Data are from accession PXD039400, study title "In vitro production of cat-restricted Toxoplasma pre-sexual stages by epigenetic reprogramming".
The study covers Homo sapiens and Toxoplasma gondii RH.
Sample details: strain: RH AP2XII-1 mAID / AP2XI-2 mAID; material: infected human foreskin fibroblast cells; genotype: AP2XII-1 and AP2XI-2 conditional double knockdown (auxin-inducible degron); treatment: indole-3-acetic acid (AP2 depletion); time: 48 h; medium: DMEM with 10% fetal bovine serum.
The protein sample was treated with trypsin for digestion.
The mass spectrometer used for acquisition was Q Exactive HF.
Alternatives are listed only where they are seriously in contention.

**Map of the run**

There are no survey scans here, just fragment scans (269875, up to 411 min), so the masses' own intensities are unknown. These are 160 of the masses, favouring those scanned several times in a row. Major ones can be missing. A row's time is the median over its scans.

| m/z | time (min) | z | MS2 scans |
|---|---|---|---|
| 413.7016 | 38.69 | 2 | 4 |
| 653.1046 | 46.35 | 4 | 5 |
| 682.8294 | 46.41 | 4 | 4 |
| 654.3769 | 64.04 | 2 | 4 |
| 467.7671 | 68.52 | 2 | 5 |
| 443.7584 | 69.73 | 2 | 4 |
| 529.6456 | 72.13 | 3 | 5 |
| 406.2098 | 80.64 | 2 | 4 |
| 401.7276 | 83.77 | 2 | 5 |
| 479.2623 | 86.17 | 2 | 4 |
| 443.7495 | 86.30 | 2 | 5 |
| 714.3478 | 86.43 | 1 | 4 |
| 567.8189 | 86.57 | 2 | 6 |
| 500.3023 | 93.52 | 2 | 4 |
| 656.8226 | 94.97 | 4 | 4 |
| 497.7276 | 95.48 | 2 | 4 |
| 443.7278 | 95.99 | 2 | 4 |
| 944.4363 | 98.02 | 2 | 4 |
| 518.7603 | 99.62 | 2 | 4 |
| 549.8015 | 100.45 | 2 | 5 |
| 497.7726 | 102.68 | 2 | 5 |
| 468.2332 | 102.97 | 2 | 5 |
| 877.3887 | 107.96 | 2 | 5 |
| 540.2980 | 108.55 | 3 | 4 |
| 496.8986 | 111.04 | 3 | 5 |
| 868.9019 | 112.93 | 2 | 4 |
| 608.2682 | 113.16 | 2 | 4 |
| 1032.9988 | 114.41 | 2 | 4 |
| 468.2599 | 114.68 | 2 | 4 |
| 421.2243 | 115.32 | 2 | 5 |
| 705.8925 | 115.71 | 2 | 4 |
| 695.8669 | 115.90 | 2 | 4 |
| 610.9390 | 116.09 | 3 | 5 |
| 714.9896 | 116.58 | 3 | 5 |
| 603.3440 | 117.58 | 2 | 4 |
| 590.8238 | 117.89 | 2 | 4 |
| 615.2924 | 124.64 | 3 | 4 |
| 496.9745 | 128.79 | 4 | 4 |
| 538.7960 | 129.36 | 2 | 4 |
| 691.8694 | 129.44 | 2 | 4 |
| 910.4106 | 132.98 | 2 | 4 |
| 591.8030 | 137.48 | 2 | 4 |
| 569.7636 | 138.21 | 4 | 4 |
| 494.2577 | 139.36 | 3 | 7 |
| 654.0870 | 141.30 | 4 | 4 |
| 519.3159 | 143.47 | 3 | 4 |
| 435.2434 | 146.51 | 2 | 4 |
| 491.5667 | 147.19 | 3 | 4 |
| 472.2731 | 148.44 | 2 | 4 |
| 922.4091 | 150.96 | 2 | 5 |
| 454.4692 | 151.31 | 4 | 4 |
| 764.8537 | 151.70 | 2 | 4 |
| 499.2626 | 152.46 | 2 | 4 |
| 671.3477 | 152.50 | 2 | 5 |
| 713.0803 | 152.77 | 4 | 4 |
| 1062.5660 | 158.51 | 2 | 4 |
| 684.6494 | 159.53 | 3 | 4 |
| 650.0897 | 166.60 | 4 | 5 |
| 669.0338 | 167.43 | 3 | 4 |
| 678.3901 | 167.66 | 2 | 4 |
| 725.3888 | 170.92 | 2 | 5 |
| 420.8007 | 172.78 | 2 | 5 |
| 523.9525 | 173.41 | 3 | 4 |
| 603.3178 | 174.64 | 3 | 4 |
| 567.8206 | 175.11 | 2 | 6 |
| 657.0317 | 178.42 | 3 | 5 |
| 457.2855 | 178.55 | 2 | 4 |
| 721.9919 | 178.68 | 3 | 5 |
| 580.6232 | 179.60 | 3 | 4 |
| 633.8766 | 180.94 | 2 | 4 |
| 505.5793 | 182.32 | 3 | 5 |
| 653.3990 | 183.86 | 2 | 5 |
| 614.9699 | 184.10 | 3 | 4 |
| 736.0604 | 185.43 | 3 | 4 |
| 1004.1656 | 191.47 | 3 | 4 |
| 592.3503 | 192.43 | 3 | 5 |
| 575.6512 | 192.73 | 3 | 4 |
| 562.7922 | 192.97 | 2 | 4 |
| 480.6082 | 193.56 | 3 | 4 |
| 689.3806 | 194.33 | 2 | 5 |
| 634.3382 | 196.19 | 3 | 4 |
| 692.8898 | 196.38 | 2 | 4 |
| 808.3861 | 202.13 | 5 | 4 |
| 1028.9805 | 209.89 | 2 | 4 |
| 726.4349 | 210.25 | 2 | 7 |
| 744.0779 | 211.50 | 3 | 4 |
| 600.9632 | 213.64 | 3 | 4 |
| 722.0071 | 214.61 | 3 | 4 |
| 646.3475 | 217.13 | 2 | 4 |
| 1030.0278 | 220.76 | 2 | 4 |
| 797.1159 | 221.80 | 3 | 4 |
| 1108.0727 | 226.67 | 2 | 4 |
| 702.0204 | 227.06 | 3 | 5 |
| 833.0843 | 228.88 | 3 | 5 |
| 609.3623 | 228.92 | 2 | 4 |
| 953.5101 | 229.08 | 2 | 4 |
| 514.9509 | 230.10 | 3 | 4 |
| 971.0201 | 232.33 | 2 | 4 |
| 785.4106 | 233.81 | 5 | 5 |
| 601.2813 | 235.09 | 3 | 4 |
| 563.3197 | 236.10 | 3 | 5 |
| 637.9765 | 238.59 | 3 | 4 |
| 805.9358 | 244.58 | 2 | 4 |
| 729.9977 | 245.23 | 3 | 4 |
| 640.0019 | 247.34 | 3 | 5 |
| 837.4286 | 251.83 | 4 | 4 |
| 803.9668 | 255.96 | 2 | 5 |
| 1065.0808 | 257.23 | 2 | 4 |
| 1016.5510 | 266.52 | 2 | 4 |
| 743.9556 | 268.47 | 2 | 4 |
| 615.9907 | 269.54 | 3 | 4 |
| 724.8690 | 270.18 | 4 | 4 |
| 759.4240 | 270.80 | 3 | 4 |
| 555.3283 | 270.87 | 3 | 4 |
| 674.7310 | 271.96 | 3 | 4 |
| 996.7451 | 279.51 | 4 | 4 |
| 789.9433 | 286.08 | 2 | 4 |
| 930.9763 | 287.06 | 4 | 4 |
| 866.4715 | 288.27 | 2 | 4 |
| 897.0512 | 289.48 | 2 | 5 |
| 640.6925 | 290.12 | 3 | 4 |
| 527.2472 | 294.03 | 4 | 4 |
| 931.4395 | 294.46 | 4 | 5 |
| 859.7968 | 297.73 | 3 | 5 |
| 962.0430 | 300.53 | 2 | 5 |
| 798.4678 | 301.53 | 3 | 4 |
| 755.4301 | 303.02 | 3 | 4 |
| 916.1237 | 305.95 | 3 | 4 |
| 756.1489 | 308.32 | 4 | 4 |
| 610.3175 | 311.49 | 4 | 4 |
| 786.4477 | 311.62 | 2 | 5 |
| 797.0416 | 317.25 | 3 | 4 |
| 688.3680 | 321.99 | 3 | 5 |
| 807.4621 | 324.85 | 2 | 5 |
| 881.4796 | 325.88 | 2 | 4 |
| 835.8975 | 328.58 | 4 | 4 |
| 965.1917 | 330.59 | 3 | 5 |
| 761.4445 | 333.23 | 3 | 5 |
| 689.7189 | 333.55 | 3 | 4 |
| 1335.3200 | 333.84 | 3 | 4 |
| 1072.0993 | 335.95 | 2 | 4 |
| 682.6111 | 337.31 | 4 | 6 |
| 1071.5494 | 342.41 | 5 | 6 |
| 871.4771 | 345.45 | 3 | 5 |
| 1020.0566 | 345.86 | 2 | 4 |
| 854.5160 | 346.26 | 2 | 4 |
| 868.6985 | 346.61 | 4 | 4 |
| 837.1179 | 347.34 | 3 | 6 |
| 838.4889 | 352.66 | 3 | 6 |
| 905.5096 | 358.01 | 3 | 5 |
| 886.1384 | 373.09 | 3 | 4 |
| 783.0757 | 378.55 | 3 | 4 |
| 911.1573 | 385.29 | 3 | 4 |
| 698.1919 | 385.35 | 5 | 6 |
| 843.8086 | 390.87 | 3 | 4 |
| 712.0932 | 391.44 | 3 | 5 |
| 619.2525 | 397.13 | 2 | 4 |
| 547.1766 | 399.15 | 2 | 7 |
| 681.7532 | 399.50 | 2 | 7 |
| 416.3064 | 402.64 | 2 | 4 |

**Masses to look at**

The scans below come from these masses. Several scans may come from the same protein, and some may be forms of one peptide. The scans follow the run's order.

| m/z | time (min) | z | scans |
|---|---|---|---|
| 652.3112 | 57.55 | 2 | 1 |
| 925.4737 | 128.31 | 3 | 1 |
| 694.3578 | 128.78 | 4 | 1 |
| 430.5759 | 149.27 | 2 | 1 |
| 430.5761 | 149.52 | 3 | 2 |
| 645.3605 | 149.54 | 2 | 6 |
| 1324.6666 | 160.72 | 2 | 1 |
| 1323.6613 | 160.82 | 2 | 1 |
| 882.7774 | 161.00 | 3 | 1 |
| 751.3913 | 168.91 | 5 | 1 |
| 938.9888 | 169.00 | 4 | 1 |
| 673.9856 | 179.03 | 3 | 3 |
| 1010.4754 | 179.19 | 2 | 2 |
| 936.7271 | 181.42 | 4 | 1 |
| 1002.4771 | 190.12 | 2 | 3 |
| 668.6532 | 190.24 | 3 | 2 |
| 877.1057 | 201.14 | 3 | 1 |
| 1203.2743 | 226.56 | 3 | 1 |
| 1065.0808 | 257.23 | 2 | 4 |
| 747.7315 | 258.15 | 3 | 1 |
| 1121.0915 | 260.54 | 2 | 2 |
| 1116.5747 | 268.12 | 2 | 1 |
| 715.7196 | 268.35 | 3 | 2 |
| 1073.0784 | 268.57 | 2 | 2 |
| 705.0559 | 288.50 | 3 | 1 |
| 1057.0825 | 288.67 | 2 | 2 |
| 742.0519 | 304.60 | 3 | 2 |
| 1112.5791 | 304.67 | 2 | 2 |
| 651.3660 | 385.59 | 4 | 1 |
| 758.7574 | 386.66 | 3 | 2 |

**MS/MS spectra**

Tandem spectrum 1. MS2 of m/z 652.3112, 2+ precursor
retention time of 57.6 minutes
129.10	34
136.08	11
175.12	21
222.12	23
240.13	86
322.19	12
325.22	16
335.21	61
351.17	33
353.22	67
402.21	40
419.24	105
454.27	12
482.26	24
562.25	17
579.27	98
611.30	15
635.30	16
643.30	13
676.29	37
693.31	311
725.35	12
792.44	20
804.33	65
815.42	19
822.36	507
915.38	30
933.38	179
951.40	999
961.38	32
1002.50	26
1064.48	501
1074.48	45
First choice: [Gln->pyro-Glu]-QKIEENC[Carbamidomethyl]PFR
ID confidence: 99%
From: Tryptophan--tRNA ligase, cytoplasmic (TGVEG_288360, B9PU09, Toxoplasma gondii)
What each peak is:
175.12 → y1
222.12 → b2-H2O
240.13 → b2
322.19 → y2
325.22 → a3
335.21 → b3-H2O
353.22 → b3
402.21 → y3-NH3
419.24 → y3
454.27 → a4
482.26 → b4
562.25 → y4-NH3
579.27 → y4
611.30 → b5
643.30 → precursor-H2O²⁺
676.29 → y5-NH3
693.31 → y5
725.35 → b6
822.36 → y6
933.38 → y7-H2O
951.40 → y7
1064.48 → y8

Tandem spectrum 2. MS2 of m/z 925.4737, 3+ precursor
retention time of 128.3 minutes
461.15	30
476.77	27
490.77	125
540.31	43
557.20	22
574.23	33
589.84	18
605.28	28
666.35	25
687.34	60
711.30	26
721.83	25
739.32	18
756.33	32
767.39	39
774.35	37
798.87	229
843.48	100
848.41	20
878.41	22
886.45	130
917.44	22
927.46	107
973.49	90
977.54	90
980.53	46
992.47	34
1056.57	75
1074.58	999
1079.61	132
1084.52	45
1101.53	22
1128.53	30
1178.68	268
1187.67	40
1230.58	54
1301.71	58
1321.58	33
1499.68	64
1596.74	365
First choice: KQLC[Carbamidomethyl]LSLHVVPGPDEQSPALAEEEK
ID confidence: 90%
From: Tryptophan--tRNA ligase, cytoplasmic (TGVEG_288360, B9PU09, Toxoplasma gondii)
What each peak is:
490.77 → b8²⁺
540.31 → b9²⁺
589.84 → b10²⁺
605.28 → y5
721.83 → y13²⁺
798.87 → y15²⁺
843.48 → b7
848.41 → y16²⁺
886.45 → y8
973.49 → y9
980.53 → b8
1079.61 → b9
1084.52 → y10-NH3
1101.53 → y10
1178.68 → b10
1230.58 → y11
1499.68 → y14
1596.74 → y15
Probably co-isolated: TVC[Carbamidomethyl]GENLPPLTYDQLK, 2+, precursor 924.47. Ions: y5 666.35, y6 767.39, b7 774.35, y8 977.54, y9 1074.58, y10 1187.67, y11 1301.71

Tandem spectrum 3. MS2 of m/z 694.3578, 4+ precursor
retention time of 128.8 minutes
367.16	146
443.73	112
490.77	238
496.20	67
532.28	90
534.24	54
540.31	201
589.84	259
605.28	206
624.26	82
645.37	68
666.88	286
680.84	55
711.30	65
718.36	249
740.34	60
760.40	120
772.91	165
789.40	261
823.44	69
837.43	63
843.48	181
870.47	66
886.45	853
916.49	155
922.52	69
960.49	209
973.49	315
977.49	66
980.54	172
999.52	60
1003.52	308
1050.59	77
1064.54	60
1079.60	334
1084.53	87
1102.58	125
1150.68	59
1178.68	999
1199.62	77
The same neutral mass as scan 2, in a different charge state and at about the same time. Recurring here: that scan's b8²⁺, b9, b9²⁺, b10, b10²⁺, y5, y8 and y9.
First choice: KQLC[Carbamidomethyl]LSLHVVPGPDEQSPALAEEEK
ID confidence: 99%
From: Tryptophan--tRNA ligase, cytoplasmic (TGVEG_288360, B9PU09, Toxoplasma gondii)
What each peak is:
367.16 → PGPD internal
443.73 → y8²⁺
490.77 → b8²⁺
496.20 → PGPDE internal
534.24 → y4
540.31 → b9²⁺
589.84 → b10²⁺
605.28 → y5
624.26 → PGPDEQ internal
666.88 → b12²⁺
718.36 → y6
772.91 → b14²⁺
789.40 → y7
837.43 → b15²⁺
843.48 → b7
886.45 → y8
973.49 → y9
980.54 → b8
1079.60 → b9
1084.53 → y10-NH3
1150.68 → a10
1178.68 → b10

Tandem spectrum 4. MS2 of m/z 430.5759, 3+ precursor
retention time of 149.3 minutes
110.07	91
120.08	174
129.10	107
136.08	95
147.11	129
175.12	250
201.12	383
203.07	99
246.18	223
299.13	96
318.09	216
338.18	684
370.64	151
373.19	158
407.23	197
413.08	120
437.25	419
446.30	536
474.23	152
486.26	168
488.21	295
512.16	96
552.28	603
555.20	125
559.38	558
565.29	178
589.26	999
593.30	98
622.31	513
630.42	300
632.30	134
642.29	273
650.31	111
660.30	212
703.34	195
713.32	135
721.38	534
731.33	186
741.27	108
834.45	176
First choice: TPFQDAALSIVK
ID confidence: 99%
From: Tryptophan--tRNA ligase, cytoplasmic (TGVEG_288360, B9PU09, Toxoplasma gondii)
What each peak is:
120.08 → F immonium
129.10 → y1-H2O
147.11 → y1
246.18 → y2
373.19 → PFQ internal
446.30 → y4
474.23 → b4
488.21 → PFQD internal
559.38 → y5
589.26 → b5
630.42 → y6
642.29 → b6-H2O
660.30 → b6
703.34 → a7
713.32 → b7-H2O
731.33 → b7

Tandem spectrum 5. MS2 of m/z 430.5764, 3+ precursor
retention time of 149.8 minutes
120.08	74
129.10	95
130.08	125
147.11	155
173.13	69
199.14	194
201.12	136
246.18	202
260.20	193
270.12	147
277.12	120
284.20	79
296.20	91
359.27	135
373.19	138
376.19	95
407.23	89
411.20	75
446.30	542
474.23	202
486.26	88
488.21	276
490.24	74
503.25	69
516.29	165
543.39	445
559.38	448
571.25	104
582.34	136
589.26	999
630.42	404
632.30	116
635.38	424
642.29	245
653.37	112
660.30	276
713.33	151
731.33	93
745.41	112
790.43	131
The same precursor as scan 4. The peaks in common include that scan's b5, b6, b7, y1, y2, y4, y5 and y6.
First choice: TPFQDAALSIVK
ID confidence: 99%
From: Tryptophan--tRNA ligase, cytoplasmic (TGVEG_288360, B9PU09, Toxoplasma gondii)
What each peak is:
120.08 → F immonium
129.10 → y1-H2O
147.11 → y1
173.13 → LS-CO internal
201.12 → LS internal
246.18 → y2
359.27 → y3
373.19 → PFQ internal
446.30 → y4
474.23 → b4
488.21 → PFQD internal
559.38 → y5
571.25 → b5-H2O
589.26 → b5
630.42 → y6
632.30 → a6
642.29 → b6-H2O
660.30 → b6
713.33 → b7-H2O
731.33 → b7

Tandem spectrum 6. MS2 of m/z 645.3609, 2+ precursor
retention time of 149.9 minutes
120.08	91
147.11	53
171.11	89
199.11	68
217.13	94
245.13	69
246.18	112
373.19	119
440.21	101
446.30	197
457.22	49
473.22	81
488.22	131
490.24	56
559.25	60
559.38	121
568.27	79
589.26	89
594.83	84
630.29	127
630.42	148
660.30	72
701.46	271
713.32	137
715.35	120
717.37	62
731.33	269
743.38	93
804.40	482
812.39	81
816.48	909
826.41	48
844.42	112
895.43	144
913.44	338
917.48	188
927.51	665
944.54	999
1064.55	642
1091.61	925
The same neutral mass as scan 5, in a different charge state and at about the same time. Shared peaks include scan 5's b5, b6, b7, y1, y2, y4, y5 and y6.
First choice: TPFQDAALSIVK
ID confidence: 99%
From: Tryptophan--tRNA ligase, cytoplasmic (TGVEG_288360, B9PU09, Toxoplasma gondii)
What each peak is:
120.08 → F immonium
147.11 → y1
171.11 → a2
199.11 → b2
217.13 → PF-CO internal
245.13 → PF internal
246.18 → y2
373.19 → PFQ internal
446.30 → y4
488.22 → PFQD internal
559.25 → PFQDA internal
559.38 → y5
589.26 → b5
594.83 → y11²⁺
630.29 → PFQDAA internal
630.42 → y6
660.30 → b6
701.46 → y7
713.32 → b7-H2O
731.33 → b7
816.48 → y8
826.41 → b8-H2O
844.42 → b8
913.44 → b9-H2O
927.51 → y9-NH3
944.54 → y9
1091.61 → y10

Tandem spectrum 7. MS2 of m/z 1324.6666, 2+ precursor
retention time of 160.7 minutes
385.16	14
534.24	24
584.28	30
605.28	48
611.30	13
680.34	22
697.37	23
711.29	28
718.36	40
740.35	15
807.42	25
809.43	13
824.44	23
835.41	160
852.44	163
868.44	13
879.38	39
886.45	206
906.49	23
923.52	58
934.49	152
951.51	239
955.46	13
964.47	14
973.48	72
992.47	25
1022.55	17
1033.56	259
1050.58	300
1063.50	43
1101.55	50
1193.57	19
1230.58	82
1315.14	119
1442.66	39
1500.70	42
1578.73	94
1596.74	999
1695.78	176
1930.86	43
First choice: QLC[Carbamidomethyl]LSLHVVPGPDEQSPALAEEEK selected as M+2
ID confidence: 90%
From: Tryptophan--tRNA ligase, cytoplasmic (TGVEG_288360, B9PU09, Toxoplasma gondii)
What each peak is:
385.16 → b3-NH3
534.24 → y4
584.28 → b5-H2O
605.28 → y5
611.30 → PALAEE internal
697.37 → b6-H2O
718.36 → y6
824.44 → a7
835.41 → b7-NH3
852.44 → b7
868.44 → y8-H2O
886.45 → y8
923.52 → a8
934.49 → b8-NH3
951.51 → b8
955.46 → y9-H2O
973.48 → y9
1033.56 → b9-NH3
1050.58 → b9
1101.55 → y10
1230.58 → y11
1315.14 → precursor-NH3²⁺
1442.66 → y13
1578.73 → y15-H2O
1596.74 → y15
1695.78 → y16

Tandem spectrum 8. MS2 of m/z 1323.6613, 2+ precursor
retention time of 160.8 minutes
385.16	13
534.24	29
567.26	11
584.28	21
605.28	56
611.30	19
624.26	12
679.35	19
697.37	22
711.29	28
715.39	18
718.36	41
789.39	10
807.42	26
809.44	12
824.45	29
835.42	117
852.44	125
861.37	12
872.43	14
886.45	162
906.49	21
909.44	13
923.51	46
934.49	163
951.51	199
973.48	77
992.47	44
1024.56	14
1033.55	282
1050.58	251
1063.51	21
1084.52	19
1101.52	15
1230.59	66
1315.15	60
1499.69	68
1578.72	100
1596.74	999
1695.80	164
Against scan 2, the neutral mass is about 128.09 Da lighter. Recurring here: scan 2's y5, y8, y9, y10, y11, y14 and y15. Shifted by that mass: scan 2's b7 to 715.39 (b6 here), b8 to 852.44 (b7 here), b9 to 951.51 (b8 here), b10 to 1050.58 (b9 here).
First choice: QLC[Carbamidomethyl]LSLHVVPGPDEQSPALAEEEK
ID confidence: 99%
From: Tryptophan--tRNA ligase, cytoplasmic (TGVEG_288360, B9PU09, Toxoplasma gondii)
What each peak is:
385.16 → b3-NH3
534.24 → y4
584.28 → b5-H2O
605.28 → y5
611.30 → PALAEE internal
624.26 → PGPDEQ internal
697.37 → b6-H2O
715.39 → b6
718.36 → y6
789.39 → y7
824.45 → a7
835.42 → b7-NH3
852.44 → b7
872.43 → b16-NH3²⁺
886.45 → y8
923.51 → a8
934.49 → b8-NH3
951.51 → b8
973.48 → y9
1033.55 → b9-NH3
1050.58 → b9
1084.52 → y10-NH3
1101.52 → y10
1230.59 → y11
1315.15 → precursor-NH3²⁺
1499.69 → y14
1578.72 → y15-H2O
1596.74 → y15
1695.80 → y16

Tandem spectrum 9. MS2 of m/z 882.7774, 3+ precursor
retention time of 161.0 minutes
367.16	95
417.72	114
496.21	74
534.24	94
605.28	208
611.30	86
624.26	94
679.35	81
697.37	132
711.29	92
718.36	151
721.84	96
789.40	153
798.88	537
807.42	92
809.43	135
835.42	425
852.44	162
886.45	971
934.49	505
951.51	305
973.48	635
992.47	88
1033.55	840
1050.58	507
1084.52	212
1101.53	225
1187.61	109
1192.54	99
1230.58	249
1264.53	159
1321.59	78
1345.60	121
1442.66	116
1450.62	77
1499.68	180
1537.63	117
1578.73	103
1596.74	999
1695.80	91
The same neutral mass as scan 8, in a different charge state and at about the same time. Shared peaks include scan 8's y6, y7, y8, y9, y11, y14, y15 and y16.
First choice: QLC[Carbamidomethyl]LSLHVVPGPDEQSPALAEEEK
ID confidence: 99%
From: Tryptophan--tRNA ligase, cytoplasmic (TGVEG_288360, B9PU09, Toxoplasma gondii)
What each peak is:
367.16 → PGPD internal
417.72 → b7-H2O²⁺
496.21 → PGPDE internal
534.24 → y4
605.28 → y5
611.30 → PALAEE internal
624.26 → PGPDEQ internal
697.37 → b6-H2O
718.36 → y6
721.84 → y13²⁺
789.40 → y7
798.88 → y15²⁺
835.42 → b7-NH3
852.44 → b7
886.45 → y8
934.49 → b8-NH3
951.51 → b8
973.48 → y9
1033.55 → b9-NH3
1050.58 → b9
1084.52 → y10-NH3
1187.61 → b11-NH3
1230.58 → y11
1345.60 → y12
1442.66 → y13
1499.68 → y14
1578.73 → y15-H2O
1596.74 → y15
1695.80 → y16

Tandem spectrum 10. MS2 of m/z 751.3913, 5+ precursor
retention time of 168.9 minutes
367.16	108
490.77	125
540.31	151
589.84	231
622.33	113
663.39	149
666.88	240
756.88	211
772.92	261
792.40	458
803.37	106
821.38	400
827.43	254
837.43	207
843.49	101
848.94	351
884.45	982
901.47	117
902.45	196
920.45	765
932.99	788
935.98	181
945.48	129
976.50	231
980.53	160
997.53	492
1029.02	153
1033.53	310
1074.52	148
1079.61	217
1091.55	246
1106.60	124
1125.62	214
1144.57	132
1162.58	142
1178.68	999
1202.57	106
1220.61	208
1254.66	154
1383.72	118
Relative to scan 3, the neutral mass is about 978.52 Da heavier. Recurring here: that scan's b8²⁺, b9, b9²⁺, b10, b10²⁺, b12²⁺, b14²⁺ and b15²⁺. Shifted by that mass, divided by the ion's charge: scan 3's y8²⁺ to 932.99 (y17²⁺ here).
First choice: KQLC[Carbamidomethyl]LSLHVVPGPDEQSPALAEEEKLGPEEIPSR
ID confidence: 99%
From: Tryptophan--tRNA ligase, cytoplasmic (TGVEG_288360, B9PU09, Toxoplasma gondii)
What each peak is:
367.16 → PGPD internal
490.77 → b8²⁺
540.31 → b9²⁺
589.84 → b10²⁺
622.33 → y17³⁺
666.88 → b12²⁺
756.88 → y13²⁺
772.92 → b14²⁺
792.40 → y14²⁺
827.43 → y7
837.43 → b15²⁺
843.49 → b7
848.94 → y15²⁺
884.45 → y8
901.47 → b16²⁺
932.99 → y17²⁺
935.98 → b17-H2O²⁺
976.50 → y18²⁺
980.53 → b8
997.53 → y9
1029.02 → b19²⁺
1079.61 → b9
1125.62 → y10
1162.58 → y21²⁺
1178.68 → b10
1202.57 → y22-NH3²⁺
1254.66 → y11
1383.72 → y12

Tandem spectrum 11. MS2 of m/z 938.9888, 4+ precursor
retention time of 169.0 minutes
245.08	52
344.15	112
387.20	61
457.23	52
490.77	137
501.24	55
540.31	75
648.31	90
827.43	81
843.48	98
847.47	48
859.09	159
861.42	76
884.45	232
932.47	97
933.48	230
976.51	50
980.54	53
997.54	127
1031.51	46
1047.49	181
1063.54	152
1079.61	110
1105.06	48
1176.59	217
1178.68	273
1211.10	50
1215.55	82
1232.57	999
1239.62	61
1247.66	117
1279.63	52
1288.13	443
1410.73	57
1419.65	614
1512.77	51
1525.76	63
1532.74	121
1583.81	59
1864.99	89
Same neutral mass as scan 10, in a different charge state and at about the same time. Recurring here: scan 10's b8²⁺, b9, b9²⁺, b10, y7, y8, y9 and y18²⁺.
First choice: KQLC[Carbamidomethyl]LSLHVVPGPDEQSPALAEEEKLGPEEIPSR
ID confidence: 90%
From: Tryptophan--tRNA ligase, cytoplasmic (TGVEG_288360, B9PU09, Toxoplasma gondii)
What each peak is:
490.77 → b8²⁺
540.31 → b9²⁺
827.43 → y7
843.48 → b7
859.09 → y24³⁺
884.45 → y8
976.51 → y18²⁺
980.54 → b8
997.54 → y9
1079.61 → b9
1105.06 → y20²⁺
1178.68 → b10
1211.10 → y22²⁺
1239.62 → y23²⁺
1279.63 → y24-NH3²⁺
1288.13 → y24²⁺
1512.77 → y13
1583.81 → y14
1864.99 → y17
Probably co-isolated: DEVLWGQDANVFNPDR, 2+, precursor 937.94. Ions: b2 245.08, b3 344.15, y3 387.20, b4 457.23, y4 501.24, y5 648.31, y7 861.42, y9 1047.49, y11 1232.57

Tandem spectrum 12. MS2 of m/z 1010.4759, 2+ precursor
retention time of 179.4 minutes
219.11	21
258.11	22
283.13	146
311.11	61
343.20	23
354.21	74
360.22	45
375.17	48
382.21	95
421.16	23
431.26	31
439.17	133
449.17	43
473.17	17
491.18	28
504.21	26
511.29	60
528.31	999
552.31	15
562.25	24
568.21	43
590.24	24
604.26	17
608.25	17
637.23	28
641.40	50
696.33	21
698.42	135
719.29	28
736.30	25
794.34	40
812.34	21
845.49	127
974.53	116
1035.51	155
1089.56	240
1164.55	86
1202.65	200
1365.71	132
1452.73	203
First choice: M[Oxidation]YQESYLDEFGIPANVK
ID confidence: 99%
From: Tryptophan--tRNA ligase, cytoplasmic (TGVEG_288360, B9PU09, Toxoplasma gondii)
What each peak is:
258.11 → QE internal
311.11 → b2
343.20 → y3-NH3
360.22 → y3
375.17 → b3-CH4SO
382.21 → PANV internal
431.26 → y4
439.17 → b3
449.17 → DEFG internal
504.21 → b4-CH4SO
511.29 → y5-NH3
528.31 → y5
568.21 → b4
637.23 → b5-H2O
641.40 → y6
698.42 → y7
845.49 → y8
974.53 → y9
1089.56 → y10
1202.65 → y11
1365.71 → y12
1452.73 → y13

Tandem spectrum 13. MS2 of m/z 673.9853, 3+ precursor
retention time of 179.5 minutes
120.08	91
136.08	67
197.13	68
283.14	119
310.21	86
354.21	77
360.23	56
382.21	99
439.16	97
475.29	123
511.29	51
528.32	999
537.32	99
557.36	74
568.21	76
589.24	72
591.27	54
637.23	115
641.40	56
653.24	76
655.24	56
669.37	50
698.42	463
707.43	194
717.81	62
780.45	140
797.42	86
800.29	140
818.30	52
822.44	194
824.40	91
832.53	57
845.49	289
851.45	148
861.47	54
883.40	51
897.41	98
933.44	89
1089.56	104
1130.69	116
Same neutral mass as scan 12, in a different charge state and at about the same time. The peaks in common include that scan's b3, b4, y3, y5, y6, y7, y8 and y10.
First choice: M[Oxidation]YQESYLDEFGIPANVK
ID confidence: 99%
From: Tryptophan--tRNA ligase, cytoplasmic (TGVEG_288360, B9PU09, Toxoplasma gondii)
What each peak is:
120.08 → F immonium
136.08 → Y immonium
283.14 → PAN internal
360.23 → y3
382.21 → PANV internal
439.16 → b3
511.29 → y5-NH3
528.32 → y5
568.21 → b4
637.23 → b5-H2O
641.40 → y6
655.24 → b5
698.42 → y7
800.29 → b6-H2O
818.30 → b6
845.49 → y8
1089.56 → y10

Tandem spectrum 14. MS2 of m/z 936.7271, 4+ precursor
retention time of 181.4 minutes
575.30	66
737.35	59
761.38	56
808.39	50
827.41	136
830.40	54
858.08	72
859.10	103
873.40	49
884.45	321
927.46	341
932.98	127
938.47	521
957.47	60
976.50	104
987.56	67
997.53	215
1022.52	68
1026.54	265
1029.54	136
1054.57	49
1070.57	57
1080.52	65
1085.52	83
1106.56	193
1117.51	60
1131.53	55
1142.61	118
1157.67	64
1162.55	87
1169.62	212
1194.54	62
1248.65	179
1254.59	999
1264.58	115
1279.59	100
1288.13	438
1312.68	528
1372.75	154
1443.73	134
First choice: KQLC[Trioxidation]LSLHVVPGPDEQSPALAEEEKLGPEEIPSR
ID confidence: 30%
From: Tryptophan--tRNA ligase, cytoplasmic (TGVEG_288360, B9PU09, Toxoplasma gondii), if the peptide is right
What each peak is:
827.41 → y7
859.10 → y24³⁺
884.45 → y8
932.98 → y17²⁺
976.50 → y18²⁺
997.53 → y9
1070.57 → b9
1162.55 → y21²⁺
1169.62 → b10
1279.59 → y24-NH3²⁺
1288.13 → y24²⁺

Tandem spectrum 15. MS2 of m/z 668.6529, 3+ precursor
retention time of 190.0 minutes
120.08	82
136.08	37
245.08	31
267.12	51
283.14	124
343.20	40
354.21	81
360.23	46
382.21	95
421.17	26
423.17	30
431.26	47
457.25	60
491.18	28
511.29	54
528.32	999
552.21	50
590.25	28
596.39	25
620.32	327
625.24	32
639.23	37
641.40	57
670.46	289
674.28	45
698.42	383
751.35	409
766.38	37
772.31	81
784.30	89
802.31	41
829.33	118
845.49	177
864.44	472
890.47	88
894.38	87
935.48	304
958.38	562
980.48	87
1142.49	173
Against scan 13, this peptide measures about 16.00 Da lighter. Shared peaks include that scan's y3, y5, y6, y7 and y8. Moved by the same mass: scan 13's b3 to 423.17, b4 to 552.21, b5 to 639.23, b6 to 802.31.
First choice: MYQESYLDEFGIPANVK
ID confidence: 99%
From: Tryptophan--tRNA ligase, cytoplasmic (TGVEG_288360, B9PU09, Toxoplasma gondii)
What each peak is:
120.08 → F immonium
136.08 → Y immonium
267.12 → a2
283.14 → PAN internal
343.20 → y3-NH3
360.23 → y3
382.21 → PANV internal
421.17 → YQE internal
423.17 → b3
431.26 → y4
511.29 → y5-NH3
528.32 → y5
552.21 → b4
639.23 → b5
641.40 → y6
698.42 → y7
784.30 → b6-H2O
802.31 → b6
845.49 → y8
Probably co-isolated: M[Oxidation]HPGDAFGELALMYNAPR, 3+, precursor 669.32. Ions: y4 457.25, y5 620.32, b6 625.24, y6 751.35, b7 772.31, b8 829.33, y7 864.44, y8 935.48, b9 958.38, b11 1142.49

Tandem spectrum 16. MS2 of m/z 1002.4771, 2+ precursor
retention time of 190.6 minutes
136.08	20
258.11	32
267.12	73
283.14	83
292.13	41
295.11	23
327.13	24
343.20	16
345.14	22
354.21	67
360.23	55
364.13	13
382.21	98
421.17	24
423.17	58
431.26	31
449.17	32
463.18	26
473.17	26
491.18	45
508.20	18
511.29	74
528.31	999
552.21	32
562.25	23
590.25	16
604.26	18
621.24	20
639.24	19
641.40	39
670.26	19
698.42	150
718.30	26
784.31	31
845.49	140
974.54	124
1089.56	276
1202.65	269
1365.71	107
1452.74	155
Same neutral mass as scan 15, in a different charge state. Recurring here: scan 15's b4, b5, y3, y4, y5, y6, y7 and y8.
First choice: MYQESYLDEFGIPANVK
ID confidence: 99%
From: Tryptophan--tRNA ligase, cytoplasmic (TGVEG_288360, B9PU09, Toxoplasma gondii)
What each peak is:
136.08 → Y immonium
258.11 → QE internal
267.12 → a2
283.14 → PAN internal
292.13 → YQ internal
295.11 → b2
327.13 → QES-H2O internal
343.20 → y3-NH3
345.14 → QES internal
360.23 → y3
382.21 → PANV internal
421.17 → YQE internal
423.17 → b3
431.26 → y4
449.17 → DEFG internal
508.20 → YQES internal
511.29 → y5-NH3
528.31 → y5
552.21 → b4
621.24 → b5-H2O
639.24 → b5
641.40 → y6
698.42 → y7
845.49 → y8
974.54 → y9
1089.56 → y10
1202.65 → y11
1365.71 → y12
1452.74 → y13

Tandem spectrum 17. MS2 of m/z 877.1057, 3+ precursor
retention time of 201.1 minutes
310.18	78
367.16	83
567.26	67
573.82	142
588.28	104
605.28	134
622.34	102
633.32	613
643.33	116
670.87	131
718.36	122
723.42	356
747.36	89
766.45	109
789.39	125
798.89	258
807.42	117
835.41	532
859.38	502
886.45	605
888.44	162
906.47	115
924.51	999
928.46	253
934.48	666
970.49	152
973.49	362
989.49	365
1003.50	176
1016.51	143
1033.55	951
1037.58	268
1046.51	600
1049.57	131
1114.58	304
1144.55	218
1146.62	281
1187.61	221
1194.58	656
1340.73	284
Relative to scan 8, the neutral mass is about 17.01 Da lighter. Recurring here: scan 8's y5, y6, y7, y8 and y9. Shifted by that mass: that scan's b7 to 835.41, b8 to 934.48, b9 to 1033.55.
First choice: [Gln->pyro-Glu]-QLC[Carbamidomethyl]LSLHVVPGPDEQSPALAEEEK
ID confidence: 90%
From: Tryptophan--tRNA ligase, cytoplasmic (TGVEG_288360, B9PU09, Toxoplasma gondii)
What each peak is:
367.16 → PGPD internal
567.26 → b5-H2O
605.28 → y5
718.36 → y6
789.39 → y7
798.89 → y15²⁺
807.42 → a7
835.41 → b7
886.45 → y8
934.48 → b8
973.49 → y9
1016.51 → b9-NH3
1033.55 → b9
1187.61 → b11
1194.58 → y22-NH3²⁺

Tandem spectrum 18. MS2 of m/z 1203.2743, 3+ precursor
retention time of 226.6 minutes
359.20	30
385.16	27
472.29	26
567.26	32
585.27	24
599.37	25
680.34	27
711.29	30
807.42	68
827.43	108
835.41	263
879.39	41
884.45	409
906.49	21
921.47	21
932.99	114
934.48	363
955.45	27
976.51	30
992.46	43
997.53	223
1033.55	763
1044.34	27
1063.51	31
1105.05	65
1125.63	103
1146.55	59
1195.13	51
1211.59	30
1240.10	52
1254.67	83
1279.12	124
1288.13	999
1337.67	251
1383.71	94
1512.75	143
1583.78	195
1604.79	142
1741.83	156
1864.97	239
Relative to scan 17, this peptide measures about 978.51 Da heavier. Recurring here: scan 17's b7, b8 and b9. Moved by the same mass, divided by the ion's charge: that scan's y8 to 1864.97 (y17 here), y15²⁺ to 1288.13 (y24²⁺ here).
First choice: [Gln->pyro-Glu]-QLC[Carbamidomethyl]LSLHVVPGPDEQSPALAEEEKLGPEEIPSR
ID confidence: 99%
From: Tryptophan--tRNA ligase, cytoplasmic (TGVEG_288360, B9PU09, Toxoplasma gondii)
What each peak is:
359.20 → y3
385.16 → b3
472.29 → y4
567.26 → b5-H2O
585.27 → b5
680.34 → b6-H2O
807.42 → a7
827.43 → y7
835.41 → b7
884.45 → y8
906.49 → a8
932.99 → y17²⁺
934.48 → b8
976.51 → y18²⁺
997.53 → y9
1033.55 → b9
1105.05 → y20²⁺
1125.63 → y10
1254.67 → y11
1279.12 → y24-H2O²⁺
1288.13 → y24²⁺
1337.67 → y25²⁺
1383.71 → y12
1512.75 → y13
1864.97 → y17

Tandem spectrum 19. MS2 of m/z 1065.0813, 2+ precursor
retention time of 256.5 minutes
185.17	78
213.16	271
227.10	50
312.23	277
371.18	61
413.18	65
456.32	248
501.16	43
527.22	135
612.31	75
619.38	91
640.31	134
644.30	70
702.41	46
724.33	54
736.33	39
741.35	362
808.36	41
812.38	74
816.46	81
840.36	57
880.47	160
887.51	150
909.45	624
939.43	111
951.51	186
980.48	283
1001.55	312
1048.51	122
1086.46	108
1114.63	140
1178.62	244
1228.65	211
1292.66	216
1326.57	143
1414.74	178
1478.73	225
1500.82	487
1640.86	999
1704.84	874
First choice: LVVLPEWNINANM[Oxidation]YPVLK
ID confidence: 99%
From: Tryptophan--tRNA ligase, cytoplasmic (TGVEG_288360, B9PU09, Toxoplasma gondii)
What each peak is:
185.17 → a2
213.16 → b2
312.23 → b3
456.32 → y4
527.22 → PEWN internal
619.38 → y5
640.31 → PEWNI internal
702.41 → y6-CH4SO
816.46 → y7-CH4SO
880.47 → y7
887.51 → y8-CH4SO
951.51 → y8
1001.55 → y9-CH4SO
1048.51 → y9-NH3
1114.63 → y10-CH4SO
1178.62 → y10
1292.66 → y11
1414.74 → y12-CH4SO
1478.73 → y12
1704.84 → y14

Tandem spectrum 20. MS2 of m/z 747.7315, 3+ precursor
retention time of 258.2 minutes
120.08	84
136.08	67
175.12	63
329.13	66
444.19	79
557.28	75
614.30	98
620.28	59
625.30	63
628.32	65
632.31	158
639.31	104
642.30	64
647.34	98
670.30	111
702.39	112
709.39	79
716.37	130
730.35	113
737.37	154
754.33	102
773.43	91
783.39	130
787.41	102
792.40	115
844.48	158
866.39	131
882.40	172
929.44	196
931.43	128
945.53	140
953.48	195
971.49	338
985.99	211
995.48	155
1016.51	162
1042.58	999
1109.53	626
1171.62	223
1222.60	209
First choice: C[Carbamidomethyl]SITLGPIEVEPTAAEEALLK
ID confidence: 90%
From: Tryptophan--tRNA ligase, cytoplasmic (TGVEG_288360, B9PU09, Toxoplasma gondii)
What each peak is:
444.19 → b4-H2O
557.28 → b5-H2O
632.31 → b6
844.48 → y8
945.53 → y9
953.48 → b9-H2O
971.49 → b9
1042.58 → y10
1171.62 → y11

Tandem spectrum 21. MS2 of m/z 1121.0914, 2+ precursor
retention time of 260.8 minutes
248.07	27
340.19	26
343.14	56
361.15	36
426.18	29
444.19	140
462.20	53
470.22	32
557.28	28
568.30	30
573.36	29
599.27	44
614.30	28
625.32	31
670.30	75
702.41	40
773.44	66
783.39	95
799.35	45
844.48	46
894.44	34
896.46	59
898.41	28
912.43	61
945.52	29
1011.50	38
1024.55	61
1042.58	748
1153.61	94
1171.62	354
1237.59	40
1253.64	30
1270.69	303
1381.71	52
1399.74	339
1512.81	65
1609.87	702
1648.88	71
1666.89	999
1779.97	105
The same neutral mass as scan 20, in a different charge state, but 3 min later. Recurring here: that scan's y8, y9, y10 and y11.
First choice: C[Carbamidomethyl]SITLGPIEVEPTAAEEALLK
ID confidence: 99%
From: Tryptophan--tRNA ligase, cytoplasmic (TGVEG_288360, B9PU09, Toxoplasma gondii)
What each peak is:
248.07 → b2
340.19 → PIE internal
343.14 → b3-H2O
361.15 → b3
444.19 → b4-H2O
462.20 → b4
470.22 → PTAAE internal
557.28 → b5-H2O
568.30 → PIEVE internal
573.36 → y5
599.27 → PTAAEE internal
614.30 → b6-H2O
702.41 → y6
773.44 → y7
844.48 → y8
945.52 → y9
1042.58 → y10
1153.61 → y11-H2O
1171.62 → y11
1270.69 → y12
1399.74 → y13
1512.81 → y14
1609.87 → y15
1648.88 → y16-H2O
1666.89 → y16
1779.97 → y17

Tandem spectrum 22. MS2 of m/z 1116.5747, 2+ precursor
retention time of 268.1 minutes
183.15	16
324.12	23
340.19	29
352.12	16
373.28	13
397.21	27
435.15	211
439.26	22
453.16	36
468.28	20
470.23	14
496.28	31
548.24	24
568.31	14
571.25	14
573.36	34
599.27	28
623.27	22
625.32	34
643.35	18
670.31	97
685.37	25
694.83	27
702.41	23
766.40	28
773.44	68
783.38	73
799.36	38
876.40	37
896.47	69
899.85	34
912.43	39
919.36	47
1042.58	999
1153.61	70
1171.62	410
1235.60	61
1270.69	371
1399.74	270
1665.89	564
Relative to scan 21, this peptide measures about 9.03 Da lighter. Shared peaks include scan 21's y5, y6, y7, y10, y11, y12 and y13. Shifted by that mass: that scan's b3 to 352.12, b4 to 453.16.
First choice: C[Trioxidation]SITLGPIEVEPTAAEEALLK
ID confidence: 85%
From: Tryptophan--tRNA ligase, cytoplasmic (TGVEG_288360, B9PU09, Toxoplasma gondii)
What each peak is:
324.12 → a3
340.19 → PIE internal
352.12 → b3
373.28 → y3
397.21 → GPIE internal
435.15 → b4-H2O
439.26 → PIEV internal
453.16 → b4
470.23 → PTAAE internal
548.24 → b5-H2O
573.36 → y5
599.27 → PTAAEE internal
623.27 → b6
685.37 → y6-NH3
702.41 → y6
773.44 → y7
1042.58 → y10
1153.61 → y11-H2O
1171.62 → y11
1270.69 → y12
1399.74 → y13

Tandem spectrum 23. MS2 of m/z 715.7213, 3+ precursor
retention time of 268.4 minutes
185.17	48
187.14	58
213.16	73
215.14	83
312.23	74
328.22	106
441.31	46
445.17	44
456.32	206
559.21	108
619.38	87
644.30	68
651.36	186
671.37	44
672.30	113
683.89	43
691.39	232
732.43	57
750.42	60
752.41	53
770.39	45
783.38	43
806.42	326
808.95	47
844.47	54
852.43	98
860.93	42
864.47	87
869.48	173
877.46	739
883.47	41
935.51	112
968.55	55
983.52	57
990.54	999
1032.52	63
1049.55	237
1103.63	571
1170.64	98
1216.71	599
Relative to scan 19, the neutral mass is about 15.99 Da heavier. Recurring here: scan 19's b2, b3, y4 and y5.
First choice: LVVLPEW[Dioxidation]NINANMYPVLK
ID confidence: 85%
From: Tryptophan--tRNA ligase, cytoplasmic (TGVEG_288360, B9PU09, Toxoplasma gondii)
What each peak is:
185.17 → a2
213.16 → b2
312.23 → b3
456.32 → y4
559.21 → PEW[Dioxidation]N internal
619.38 → y5
672.30 → PEW[Dioxidation]NI internal
750.42 → y6
860.93 → y14²⁺
864.47 → y7
869.48 → b7
935.51 → y8
983.52 → b8
1032.52 → y9-NH3
1049.55 → y9

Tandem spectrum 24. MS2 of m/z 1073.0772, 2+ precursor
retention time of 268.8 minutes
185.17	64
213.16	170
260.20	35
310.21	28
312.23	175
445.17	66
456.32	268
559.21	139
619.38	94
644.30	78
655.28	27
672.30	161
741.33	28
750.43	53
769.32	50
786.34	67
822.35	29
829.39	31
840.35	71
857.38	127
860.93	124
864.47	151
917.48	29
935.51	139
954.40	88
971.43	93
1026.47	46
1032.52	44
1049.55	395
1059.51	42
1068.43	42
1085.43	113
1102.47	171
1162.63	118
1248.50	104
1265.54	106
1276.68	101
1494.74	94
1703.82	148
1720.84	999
The same neutral mass as scan 23, at another charge and at about the same time. Shared peaks include scan 23's b3, y4, y5, y6, y7, y8, y9 and y14²⁺.
First choice: LVVLPEW[Dioxidation]NINANMYPVLK
ID confidence: 90%
From: Tryptophan--tRNA ligase, cytoplasmic (TGVEG_288360, B9PU09, Toxoplasma gondii)
What each peak is:
185.17 → a2
213.16 → b2
260.20 → y2
310.21 → VLP internal
312.23 → b3
445.17 → PEW[Dioxidation] internal
456.32 → y4
559.21 → PEW[Dioxidation]N internal
619.38 → y5
672.30 → PEW[Dioxidation]NI internal
750.43 → y6
860.93 → y14²⁺
864.47 → y7
917.48 → y15²⁺
935.51 → y8
1032.52 → y9-NH3
1049.55 → y9
1162.63 → y10
1276.68 → y11
1494.74 → y12
1703.82 → y14-NH3
1720.84 → y14

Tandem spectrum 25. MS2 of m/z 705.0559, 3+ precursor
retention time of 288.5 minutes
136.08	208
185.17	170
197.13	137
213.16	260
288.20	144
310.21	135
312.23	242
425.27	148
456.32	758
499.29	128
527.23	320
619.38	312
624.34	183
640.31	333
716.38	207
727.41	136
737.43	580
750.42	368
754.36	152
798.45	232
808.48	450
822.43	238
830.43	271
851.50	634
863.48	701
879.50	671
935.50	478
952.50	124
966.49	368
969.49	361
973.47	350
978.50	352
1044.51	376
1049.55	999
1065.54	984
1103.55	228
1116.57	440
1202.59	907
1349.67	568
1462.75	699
Compared with scan 19, this peptide measures about 16.00 Da lighter. Shared peaks include that scan's b2, b3, y4 and y5. Moved by the same mass: that scan's y8 to 935.50, y12 to 1462.75.
First choice: LVVLPEWNINANMYPVLK
ID confidence: 90%
From: Tryptophan--tRNA ligase, cytoplasmic (TGVEG_288360, B9PU09, Toxoplasma gondii)
What each peak is:
136.08 → Y immonium
185.17 → a2
213.16 → b2
310.21 → VLP internal
312.23 → b3
456.32 → y4
527.23 → PEWN internal
619.38 → y5
640.31 → PEWNI internal
750.42 → y6
935.50 → y8
1049.55 → y9
1462.75 → y12

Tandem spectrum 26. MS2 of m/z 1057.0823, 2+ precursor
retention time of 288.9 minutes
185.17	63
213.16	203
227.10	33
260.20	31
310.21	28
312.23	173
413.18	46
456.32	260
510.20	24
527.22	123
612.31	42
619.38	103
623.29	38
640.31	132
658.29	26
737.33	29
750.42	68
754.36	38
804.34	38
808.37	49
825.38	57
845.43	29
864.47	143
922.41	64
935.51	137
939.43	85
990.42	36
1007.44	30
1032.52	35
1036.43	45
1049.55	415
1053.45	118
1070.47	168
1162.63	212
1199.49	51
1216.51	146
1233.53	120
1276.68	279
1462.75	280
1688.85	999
Same neutral mass as scan 25, at another charge and at about the same time. The peaks in common include that scan's b2, b3, y4, y5, y6, y8, y9 and y12.
First choice: LVVLPEWNINANMYPVLK
ID confidence: 99%
From: Tryptophan--tRNA ligase, cytoplasmic (TGVEG_288360, B9PU09, Toxoplasma gondii)
What each peak is:
185.17 → a2
213.16 → b2
227.10 → PE internal
260.20 → y2
310.21 → VLP internal
312.23 → b3
413.18 → PEW internal
456.32 → y4
527.22 → PEWN internal
619.38 → y5
640.31 → PEWNI internal
750.42 → y6
754.36 → PEWNIN internal
864.47 → y7
935.51 → y8
1032.52 → y9-NH3
1049.55 → y9
1162.63 → y10
1276.68 → y11
1462.75 → y12
1688.85 → y14

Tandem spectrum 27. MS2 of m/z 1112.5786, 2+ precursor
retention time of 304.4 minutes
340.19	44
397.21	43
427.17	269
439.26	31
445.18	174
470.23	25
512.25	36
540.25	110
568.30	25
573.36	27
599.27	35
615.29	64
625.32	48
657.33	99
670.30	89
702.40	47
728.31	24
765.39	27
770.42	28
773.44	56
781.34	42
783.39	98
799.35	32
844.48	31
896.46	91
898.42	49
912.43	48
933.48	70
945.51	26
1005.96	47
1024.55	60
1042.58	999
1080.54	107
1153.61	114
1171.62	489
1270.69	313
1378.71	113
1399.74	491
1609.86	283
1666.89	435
Compared with scan 21, this peptide measures about 17.03 Da lighter. The peaks in common include that scan's y7, y8, y10, y11, y12, y13, y15 and y16. Shifted by that mass: scan 21's b4 to 445.18.
First choice: C[Pyro-carbamidomethyl]SITLGPIEVEPTAAEEALLK
ID confidence: 70%
From: Tryptophan--tRNA ligase, cytoplasmic (TGVEG_288360, B9PU09, Toxoplasma gondii), if the peptide is right
What each peak is:
340.19 → PIE internal
397.21 → GPIE internal
427.17 → b4-H2O
439.26 → PIEV internal
445.18 → b4
470.23 → PTAAE internal
540.25 → b5-H2O
568.30 → PIEVE internal
573.36 → y5
599.27 → PTAAEE internal
615.29 → b6
702.40 → y6
773.44 → y7
844.48 → y8
1042.58 → y10
1153.61 → y11-H2O
1171.62 → y11
1270.69 → y12
1399.74 → y13
1609.86 → y15
1666.89 → y16

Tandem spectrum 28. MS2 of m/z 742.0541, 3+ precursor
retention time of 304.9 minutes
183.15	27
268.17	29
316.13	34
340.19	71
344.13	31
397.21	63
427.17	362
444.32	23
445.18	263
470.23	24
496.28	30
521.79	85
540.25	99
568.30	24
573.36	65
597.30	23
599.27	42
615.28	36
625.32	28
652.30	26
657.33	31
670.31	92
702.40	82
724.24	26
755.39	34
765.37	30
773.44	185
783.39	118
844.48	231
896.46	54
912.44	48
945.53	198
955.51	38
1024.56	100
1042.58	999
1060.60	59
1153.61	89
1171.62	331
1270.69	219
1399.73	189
Relative to scan 21, this peptide measures about 17.03 Da lighter. The peaks in common include scan 21's y6, y7, y8, y9, y10, y11, y12 and y13. Moved by the same mass: that scan's b3 to 344.13, b4 to 445.18.
First choice: C[Pyro-carbamidomethyl]SITLGPIEVEPTAAEEALLK
ID confidence: 70%
From: Tryptophan--tRNA ligase, cytoplasmic (TGVEG_288360, B9PU09, Toxoplasma gondii), if the peptide is right
What each peak is:
268.17 → LGP internal
316.13 → a3
340.19 → PIE internal
344.13 → b3
397.21 → GPIE internal
427.17 → b4-H2O
444.32 → y4
445.18 → b4
470.23 → PTAAE internal
521.79 → y10²⁺
540.25 → b5-H2O
568.30 → PIEVE internal
573.36 → y5
599.27 → PTAAEE internal
615.28 → b6
702.40 → y6
773.44 → y7
844.48 → y8
945.53 → y9
1024.56 → y10-H2O
1042.58 → y10
1153.61 → y11-H2O
1171.62 → y11
1270.69 → y12
1399.73 → y13

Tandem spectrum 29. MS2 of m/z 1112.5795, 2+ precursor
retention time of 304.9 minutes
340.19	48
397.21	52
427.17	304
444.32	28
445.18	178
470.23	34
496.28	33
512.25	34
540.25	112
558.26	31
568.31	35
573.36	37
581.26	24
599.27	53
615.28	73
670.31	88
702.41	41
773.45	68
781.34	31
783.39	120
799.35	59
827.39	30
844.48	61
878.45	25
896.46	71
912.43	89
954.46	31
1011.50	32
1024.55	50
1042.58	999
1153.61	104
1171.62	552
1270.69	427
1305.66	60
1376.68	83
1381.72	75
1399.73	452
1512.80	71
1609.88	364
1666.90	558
Relative to scan 21, the neutral mass is about 17.02 Da lighter. Shared peaks include that scan's y8, y10, y11, y12, y13, y14, y15 and y16. Shifted by that mass: scan 21's b4 to 445.18.
First choice: C[Pyro-carbamidomethyl]SITLGPIEVEPTAAEEALLK
ID confidence: 70%
From: Tryptophan--tRNA ligase, cytoplasmic (TGVEG_288360, B9PU09, Toxoplasma gondii), if the peptide is right
What each peak is:
340.19 → PIE internal
397.21 → GPIE internal
427.17 → b4-H2O
444.32 → y4
445.18 → b4
470.23 → PTAAE internal
540.25 → b5-H2O
558.26 → b5
573.36 → y5
599.27 → PTAAEE internal
615.28 → b6
702.41 → y6
773.45 → y7
844.48 → y8
954.46 → b9
1024.55 → y10-H2O
1042.58 → y10
1153.61 → y11-H2O
1171.62 → y11
1270.69 → y12
1381.72 → y13-H2O
1399.73 → y13
1512.80 → y14
1609.88 → y15
1666.90 → y16

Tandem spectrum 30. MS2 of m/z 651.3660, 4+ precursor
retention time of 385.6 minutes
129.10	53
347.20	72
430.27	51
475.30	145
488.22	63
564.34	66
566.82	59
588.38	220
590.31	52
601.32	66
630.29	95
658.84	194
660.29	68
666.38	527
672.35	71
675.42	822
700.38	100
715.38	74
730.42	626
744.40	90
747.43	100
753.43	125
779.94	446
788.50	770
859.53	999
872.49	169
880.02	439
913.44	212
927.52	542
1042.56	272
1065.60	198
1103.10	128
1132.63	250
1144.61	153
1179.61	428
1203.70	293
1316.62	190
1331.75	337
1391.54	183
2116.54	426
First choice: TPFQDAALSIVKGAAC[Carbamidomethyl]IALSLKTAR
ID confidence: 99%
From: Tryptophan--tRNA ligase, cytoplasmic (TGVEG_288360, B9PU09, Toxoplasma gondii)
What each peak is:
347.20 → y3
430.27 → y8²⁺
475.30 → y4
566.82 → y10²⁺
588.38 → y5
630.29 → PFQDAA internal
666.38 → y13²⁺
675.42 → y6
700.38 → b14²⁺
730.42 → y14²⁺
788.50 → y7
859.53 → y8
880.02 → y17²⁺
913.44 → b9-H2O
1203.70 → y11
1331.75 → y13

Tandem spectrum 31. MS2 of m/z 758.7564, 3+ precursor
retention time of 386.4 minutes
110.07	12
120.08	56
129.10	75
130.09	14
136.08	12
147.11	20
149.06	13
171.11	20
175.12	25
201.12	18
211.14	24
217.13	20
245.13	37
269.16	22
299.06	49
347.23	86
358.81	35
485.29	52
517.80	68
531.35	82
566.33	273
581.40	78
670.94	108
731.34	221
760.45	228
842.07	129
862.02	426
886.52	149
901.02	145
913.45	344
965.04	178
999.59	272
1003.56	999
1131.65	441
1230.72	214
Compared with scan 30, this peptide measures about 328.19 Da lighter. Shifted by that mass, divided by the ion's charge: that scan's y4 to 147.11 (y1 here), y6 to 347.23 (y3 here), y8 to 531.35 (y5 here), y13 to 1003.56 (y10 here), y14²⁺ to 566.33 (y11²⁺ here).
First choice: TPFQDAALSIVKGAAC[Carbamidomethyl]IALSLK
ID confidence: 90%
From: Tryptophan--tRNA ligase, cytoplasmic (TGVEG_288360, B9PU09, Toxoplasma gondii)
What each peak is:
120.08 → F immonium
129.10 → y1-H2O
130.09 → y1-NH3
147.11 → y1
171.11 → a2
201.12 → LS internal
217.13 → PF-CO internal
245.13 → PF internal
347.23 → y3
531.35 → y5
566.33 → y11²⁺
731.34 → b7
901.02 → y18²⁺
913.45 → b9-H2O
965.04 → y19²⁺
1003.56 → y10
1131.65 → y11
1230.72 → y12

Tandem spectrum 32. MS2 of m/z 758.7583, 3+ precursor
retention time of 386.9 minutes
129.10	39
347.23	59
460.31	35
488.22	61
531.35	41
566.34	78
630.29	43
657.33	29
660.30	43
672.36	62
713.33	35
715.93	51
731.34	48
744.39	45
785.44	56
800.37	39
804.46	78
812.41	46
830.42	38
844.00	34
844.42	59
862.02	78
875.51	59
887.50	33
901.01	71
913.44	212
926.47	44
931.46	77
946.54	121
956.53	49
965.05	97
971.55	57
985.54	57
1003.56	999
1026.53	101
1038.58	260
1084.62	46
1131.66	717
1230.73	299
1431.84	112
The same precursor as scan 31. Recurring here: scan 31's y3, y5, y10, y11, y11²⁺, y12, y18²⁺ and y19²⁺.
First choice: TPFQDAALSIVKGAAC[Carbamidomethyl]IALSLK
ID confidence: 99%
From: Tryptophan--tRNA ligase, cytoplasmic (TGVEG_288360, B9PU09, Toxoplasma gondii)
What each peak is:
129.10 → y1-H2O
347.23 → y3
460.31 → y4
531.35 → y5
566.34 → y11²⁺
630.29 → PFQDAA internal
660.30 → b6
713.33 → b7-H2O
715.93 → y14²⁺
731.34 → b7
804.46 → y7
844.42 → b8
875.51 → y8
901.01 → y18²⁺
913.44 → b9-H2O
931.46 → b9
946.54 → y9
956.53 → y19-NH3²⁺
965.05 → y19²⁺
985.54 → y10-H2O
1003.56 → y10
1026.53 → b10-H2O
1038.58 → y20²⁺
1131.66 → y11
1230.73 → y12

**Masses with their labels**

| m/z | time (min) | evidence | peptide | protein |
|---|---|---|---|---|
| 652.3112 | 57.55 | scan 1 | [Gln->pyro-Glu]-QKIEENC[Carbamidomethyl]PFR | Tryptophan--tRNA ligase, cytoplasmic (B9PU09) |
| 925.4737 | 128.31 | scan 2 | KQLC[Carbamidomethyl]LSLHVVPGPDEQSPALAEEEK | Tryptophan--tRNA ligase, cytoplasmic (B9PU09) |
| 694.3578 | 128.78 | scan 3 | KQLC[Carbamidomethyl]LSLHVVPGPDEQSPALAEEEK | Tryptophan--tRNA ligase, cytoplasmic (B9PU09) |
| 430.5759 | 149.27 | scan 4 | TPFQDAALSIVK | Tryptophan--tRNA ligase, cytoplasmic (B9PU09) |
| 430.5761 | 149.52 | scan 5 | TPFQDAALSIVK | Tryptophan--tRNA ligase, cytoplasmic (B9PU09) |
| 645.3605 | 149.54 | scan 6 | TPFQDAALSIVK | Tryptophan--tRNA ligase, cytoplasmic (B9PU09) |
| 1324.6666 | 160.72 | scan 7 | QLC[Carbamidomethyl]LSLHVVPGPDEQSPALAEEEK selected as M+2 | Tryptophan--tRNA ligase, cytoplasmic (B9PU09) |
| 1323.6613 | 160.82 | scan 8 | QLC[Carbamidomethyl]LSLHVVPGPDEQSPALAEEEK | Tryptophan--tRNA ligase, cytoplasmic (B9PU09) |
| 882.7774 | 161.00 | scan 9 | QLC[Carbamidomethyl]LSLHVVPGPDEQSPALAEEEK | Tryptophan--tRNA ligase, cytoplasmic (B9PU09) |
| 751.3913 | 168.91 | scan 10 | KQLC[Carbamidomethyl]LSLHVVPGPDEQSPALAEEEKLGPEEIPSR | Tryptophan--tRNA ligase, cytoplasmic (B9PU09) |
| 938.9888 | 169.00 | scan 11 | KQLC[Carbamidomethyl]LSLHVVPGPDEQSPALAEEEKLGPEEIPSR | Tryptophan--tRNA ligase, cytoplasmic (B9PU09) |
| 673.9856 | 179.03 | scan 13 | M[Oxidation]YQESYLDEFGIPANVK | Tryptophan--tRNA ligase, cytoplasmic (B9PU09) |
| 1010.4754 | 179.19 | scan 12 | M[Oxidation]YQESYLDEFGIPANVK | Tryptophan--tRNA ligase, cytoplasmic (B9PU09) |
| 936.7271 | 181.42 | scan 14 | KQLC[Trioxidation]LSLHVVPGPDEQSPALAEEEKLGPEEIPSR (only a guess) | Tryptophan--tRNA ligase, cytoplasmic (B9PU09), if the peptide is right |
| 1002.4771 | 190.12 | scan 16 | MYQESYLDEFGIPANVK | Tryptophan--tRNA ligase, cytoplasmic (B9PU09) |
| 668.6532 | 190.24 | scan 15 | MYQESYLDEFGIPANVK | Tryptophan--tRNA ligase, cytoplasmic (B9PU09) |
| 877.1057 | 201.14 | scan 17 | [Gln->pyro-Glu]-QLC[Carbamidomethyl]LSLHVVPGPDEQSPALAEEEK | Tryptophan--tRNA ligase, cytoplasmic (B9PU09) |
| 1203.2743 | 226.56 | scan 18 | [Gln->pyro-Glu]-QLC[Carbamidomethyl]LSLHVVPGPDEQSPALAEEEKLGPEEIPSR | Tryptophan--tRNA ligase, cytoplasmic (B9PU09) |
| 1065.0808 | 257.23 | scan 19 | LVVLPEWNINANM[Oxidation]YPVLK | Tryptophan--tRNA ligase, cytoplasmic (B9PU09) |
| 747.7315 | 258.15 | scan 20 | C[Carbamidomethyl]SITLGPIEVEPTAAEEALLK | Tryptophan--tRNA ligase, cytoplasmic (B9PU09) |
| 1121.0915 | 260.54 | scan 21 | C[Carbamidomethyl]SITLGPIEVEPTAAEEALLK | Tryptophan--tRNA ligase, cytoplasmic (B9PU09) |
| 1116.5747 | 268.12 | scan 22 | C[Trioxidation]SITLGPIEVEPTAAEEALLK | Tryptophan--tRNA ligase, cytoplasmic (B9PU09) |
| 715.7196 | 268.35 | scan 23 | LVVLPEW[Dioxidation]NINANMYPVLK | Tryptophan--tRNA ligase, cytoplasmic (B9PU09) |
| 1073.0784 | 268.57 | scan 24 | LVVLPEW[Dioxidation]NINANMYPVLK | Tryptophan--tRNA ligase, cytoplasmic (B9PU09) |
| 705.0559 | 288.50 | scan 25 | LVVLPEWNINANMYPVLK | Tryptophan--tRNA ligase, cytoplasmic (B9PU09) |
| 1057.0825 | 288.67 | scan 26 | LVVLPEWNINANMYPVLK | Tryptophan--tRNA ligase, cytoplasmic (B9PU09) |
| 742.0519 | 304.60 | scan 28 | C[Pyro-carbamidomethyl]SITLGPIEVEPTAAEEALLK (uncertain) | Tryptophan--tRNA ligase, cytoplasmic (B9PU09), if the peptide is right |
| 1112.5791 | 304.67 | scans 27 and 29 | C[Pyro-carbamidomethyl]SITLGPIEVEPTAAEEALLK (uncertain) | Tryptophan--tRNA ligase, cytoplasmic (B9PU09), if the peptide is right |
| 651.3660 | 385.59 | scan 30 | TPFQDAALSIVKGAAC[Carbamidomethyl]IALSLKTAR | Tryptophan--tRNA ligase, cytoplasmic (B9PU09) |
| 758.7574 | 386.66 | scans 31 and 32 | TPFQDAALSIVKGAAC[Carbamidomethyl]IALSLK | Tryptophan--tRNA ligase, cytoplasmic (B9PU09) |

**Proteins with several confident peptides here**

- Scans 1, 2, 3, 4, 5, 6, 7, 8, 9, 10, 11, 12, 13, 15, 16, 17, 18, 19, 20, 21, 22, 23, 24, 25, 26, 30, 31 and 32: 11 peptides of Tryptophan--tRNA ligase, cytoplasmic (TGVEG_288360, B9PU09, Toxoplasma gondii). These scans cover residues 88-112, 125-145, 150-159, 171-187, 191-208 and 228-261 of its 689 residues. Scans 14, 27, 28 and 29 may belong here too.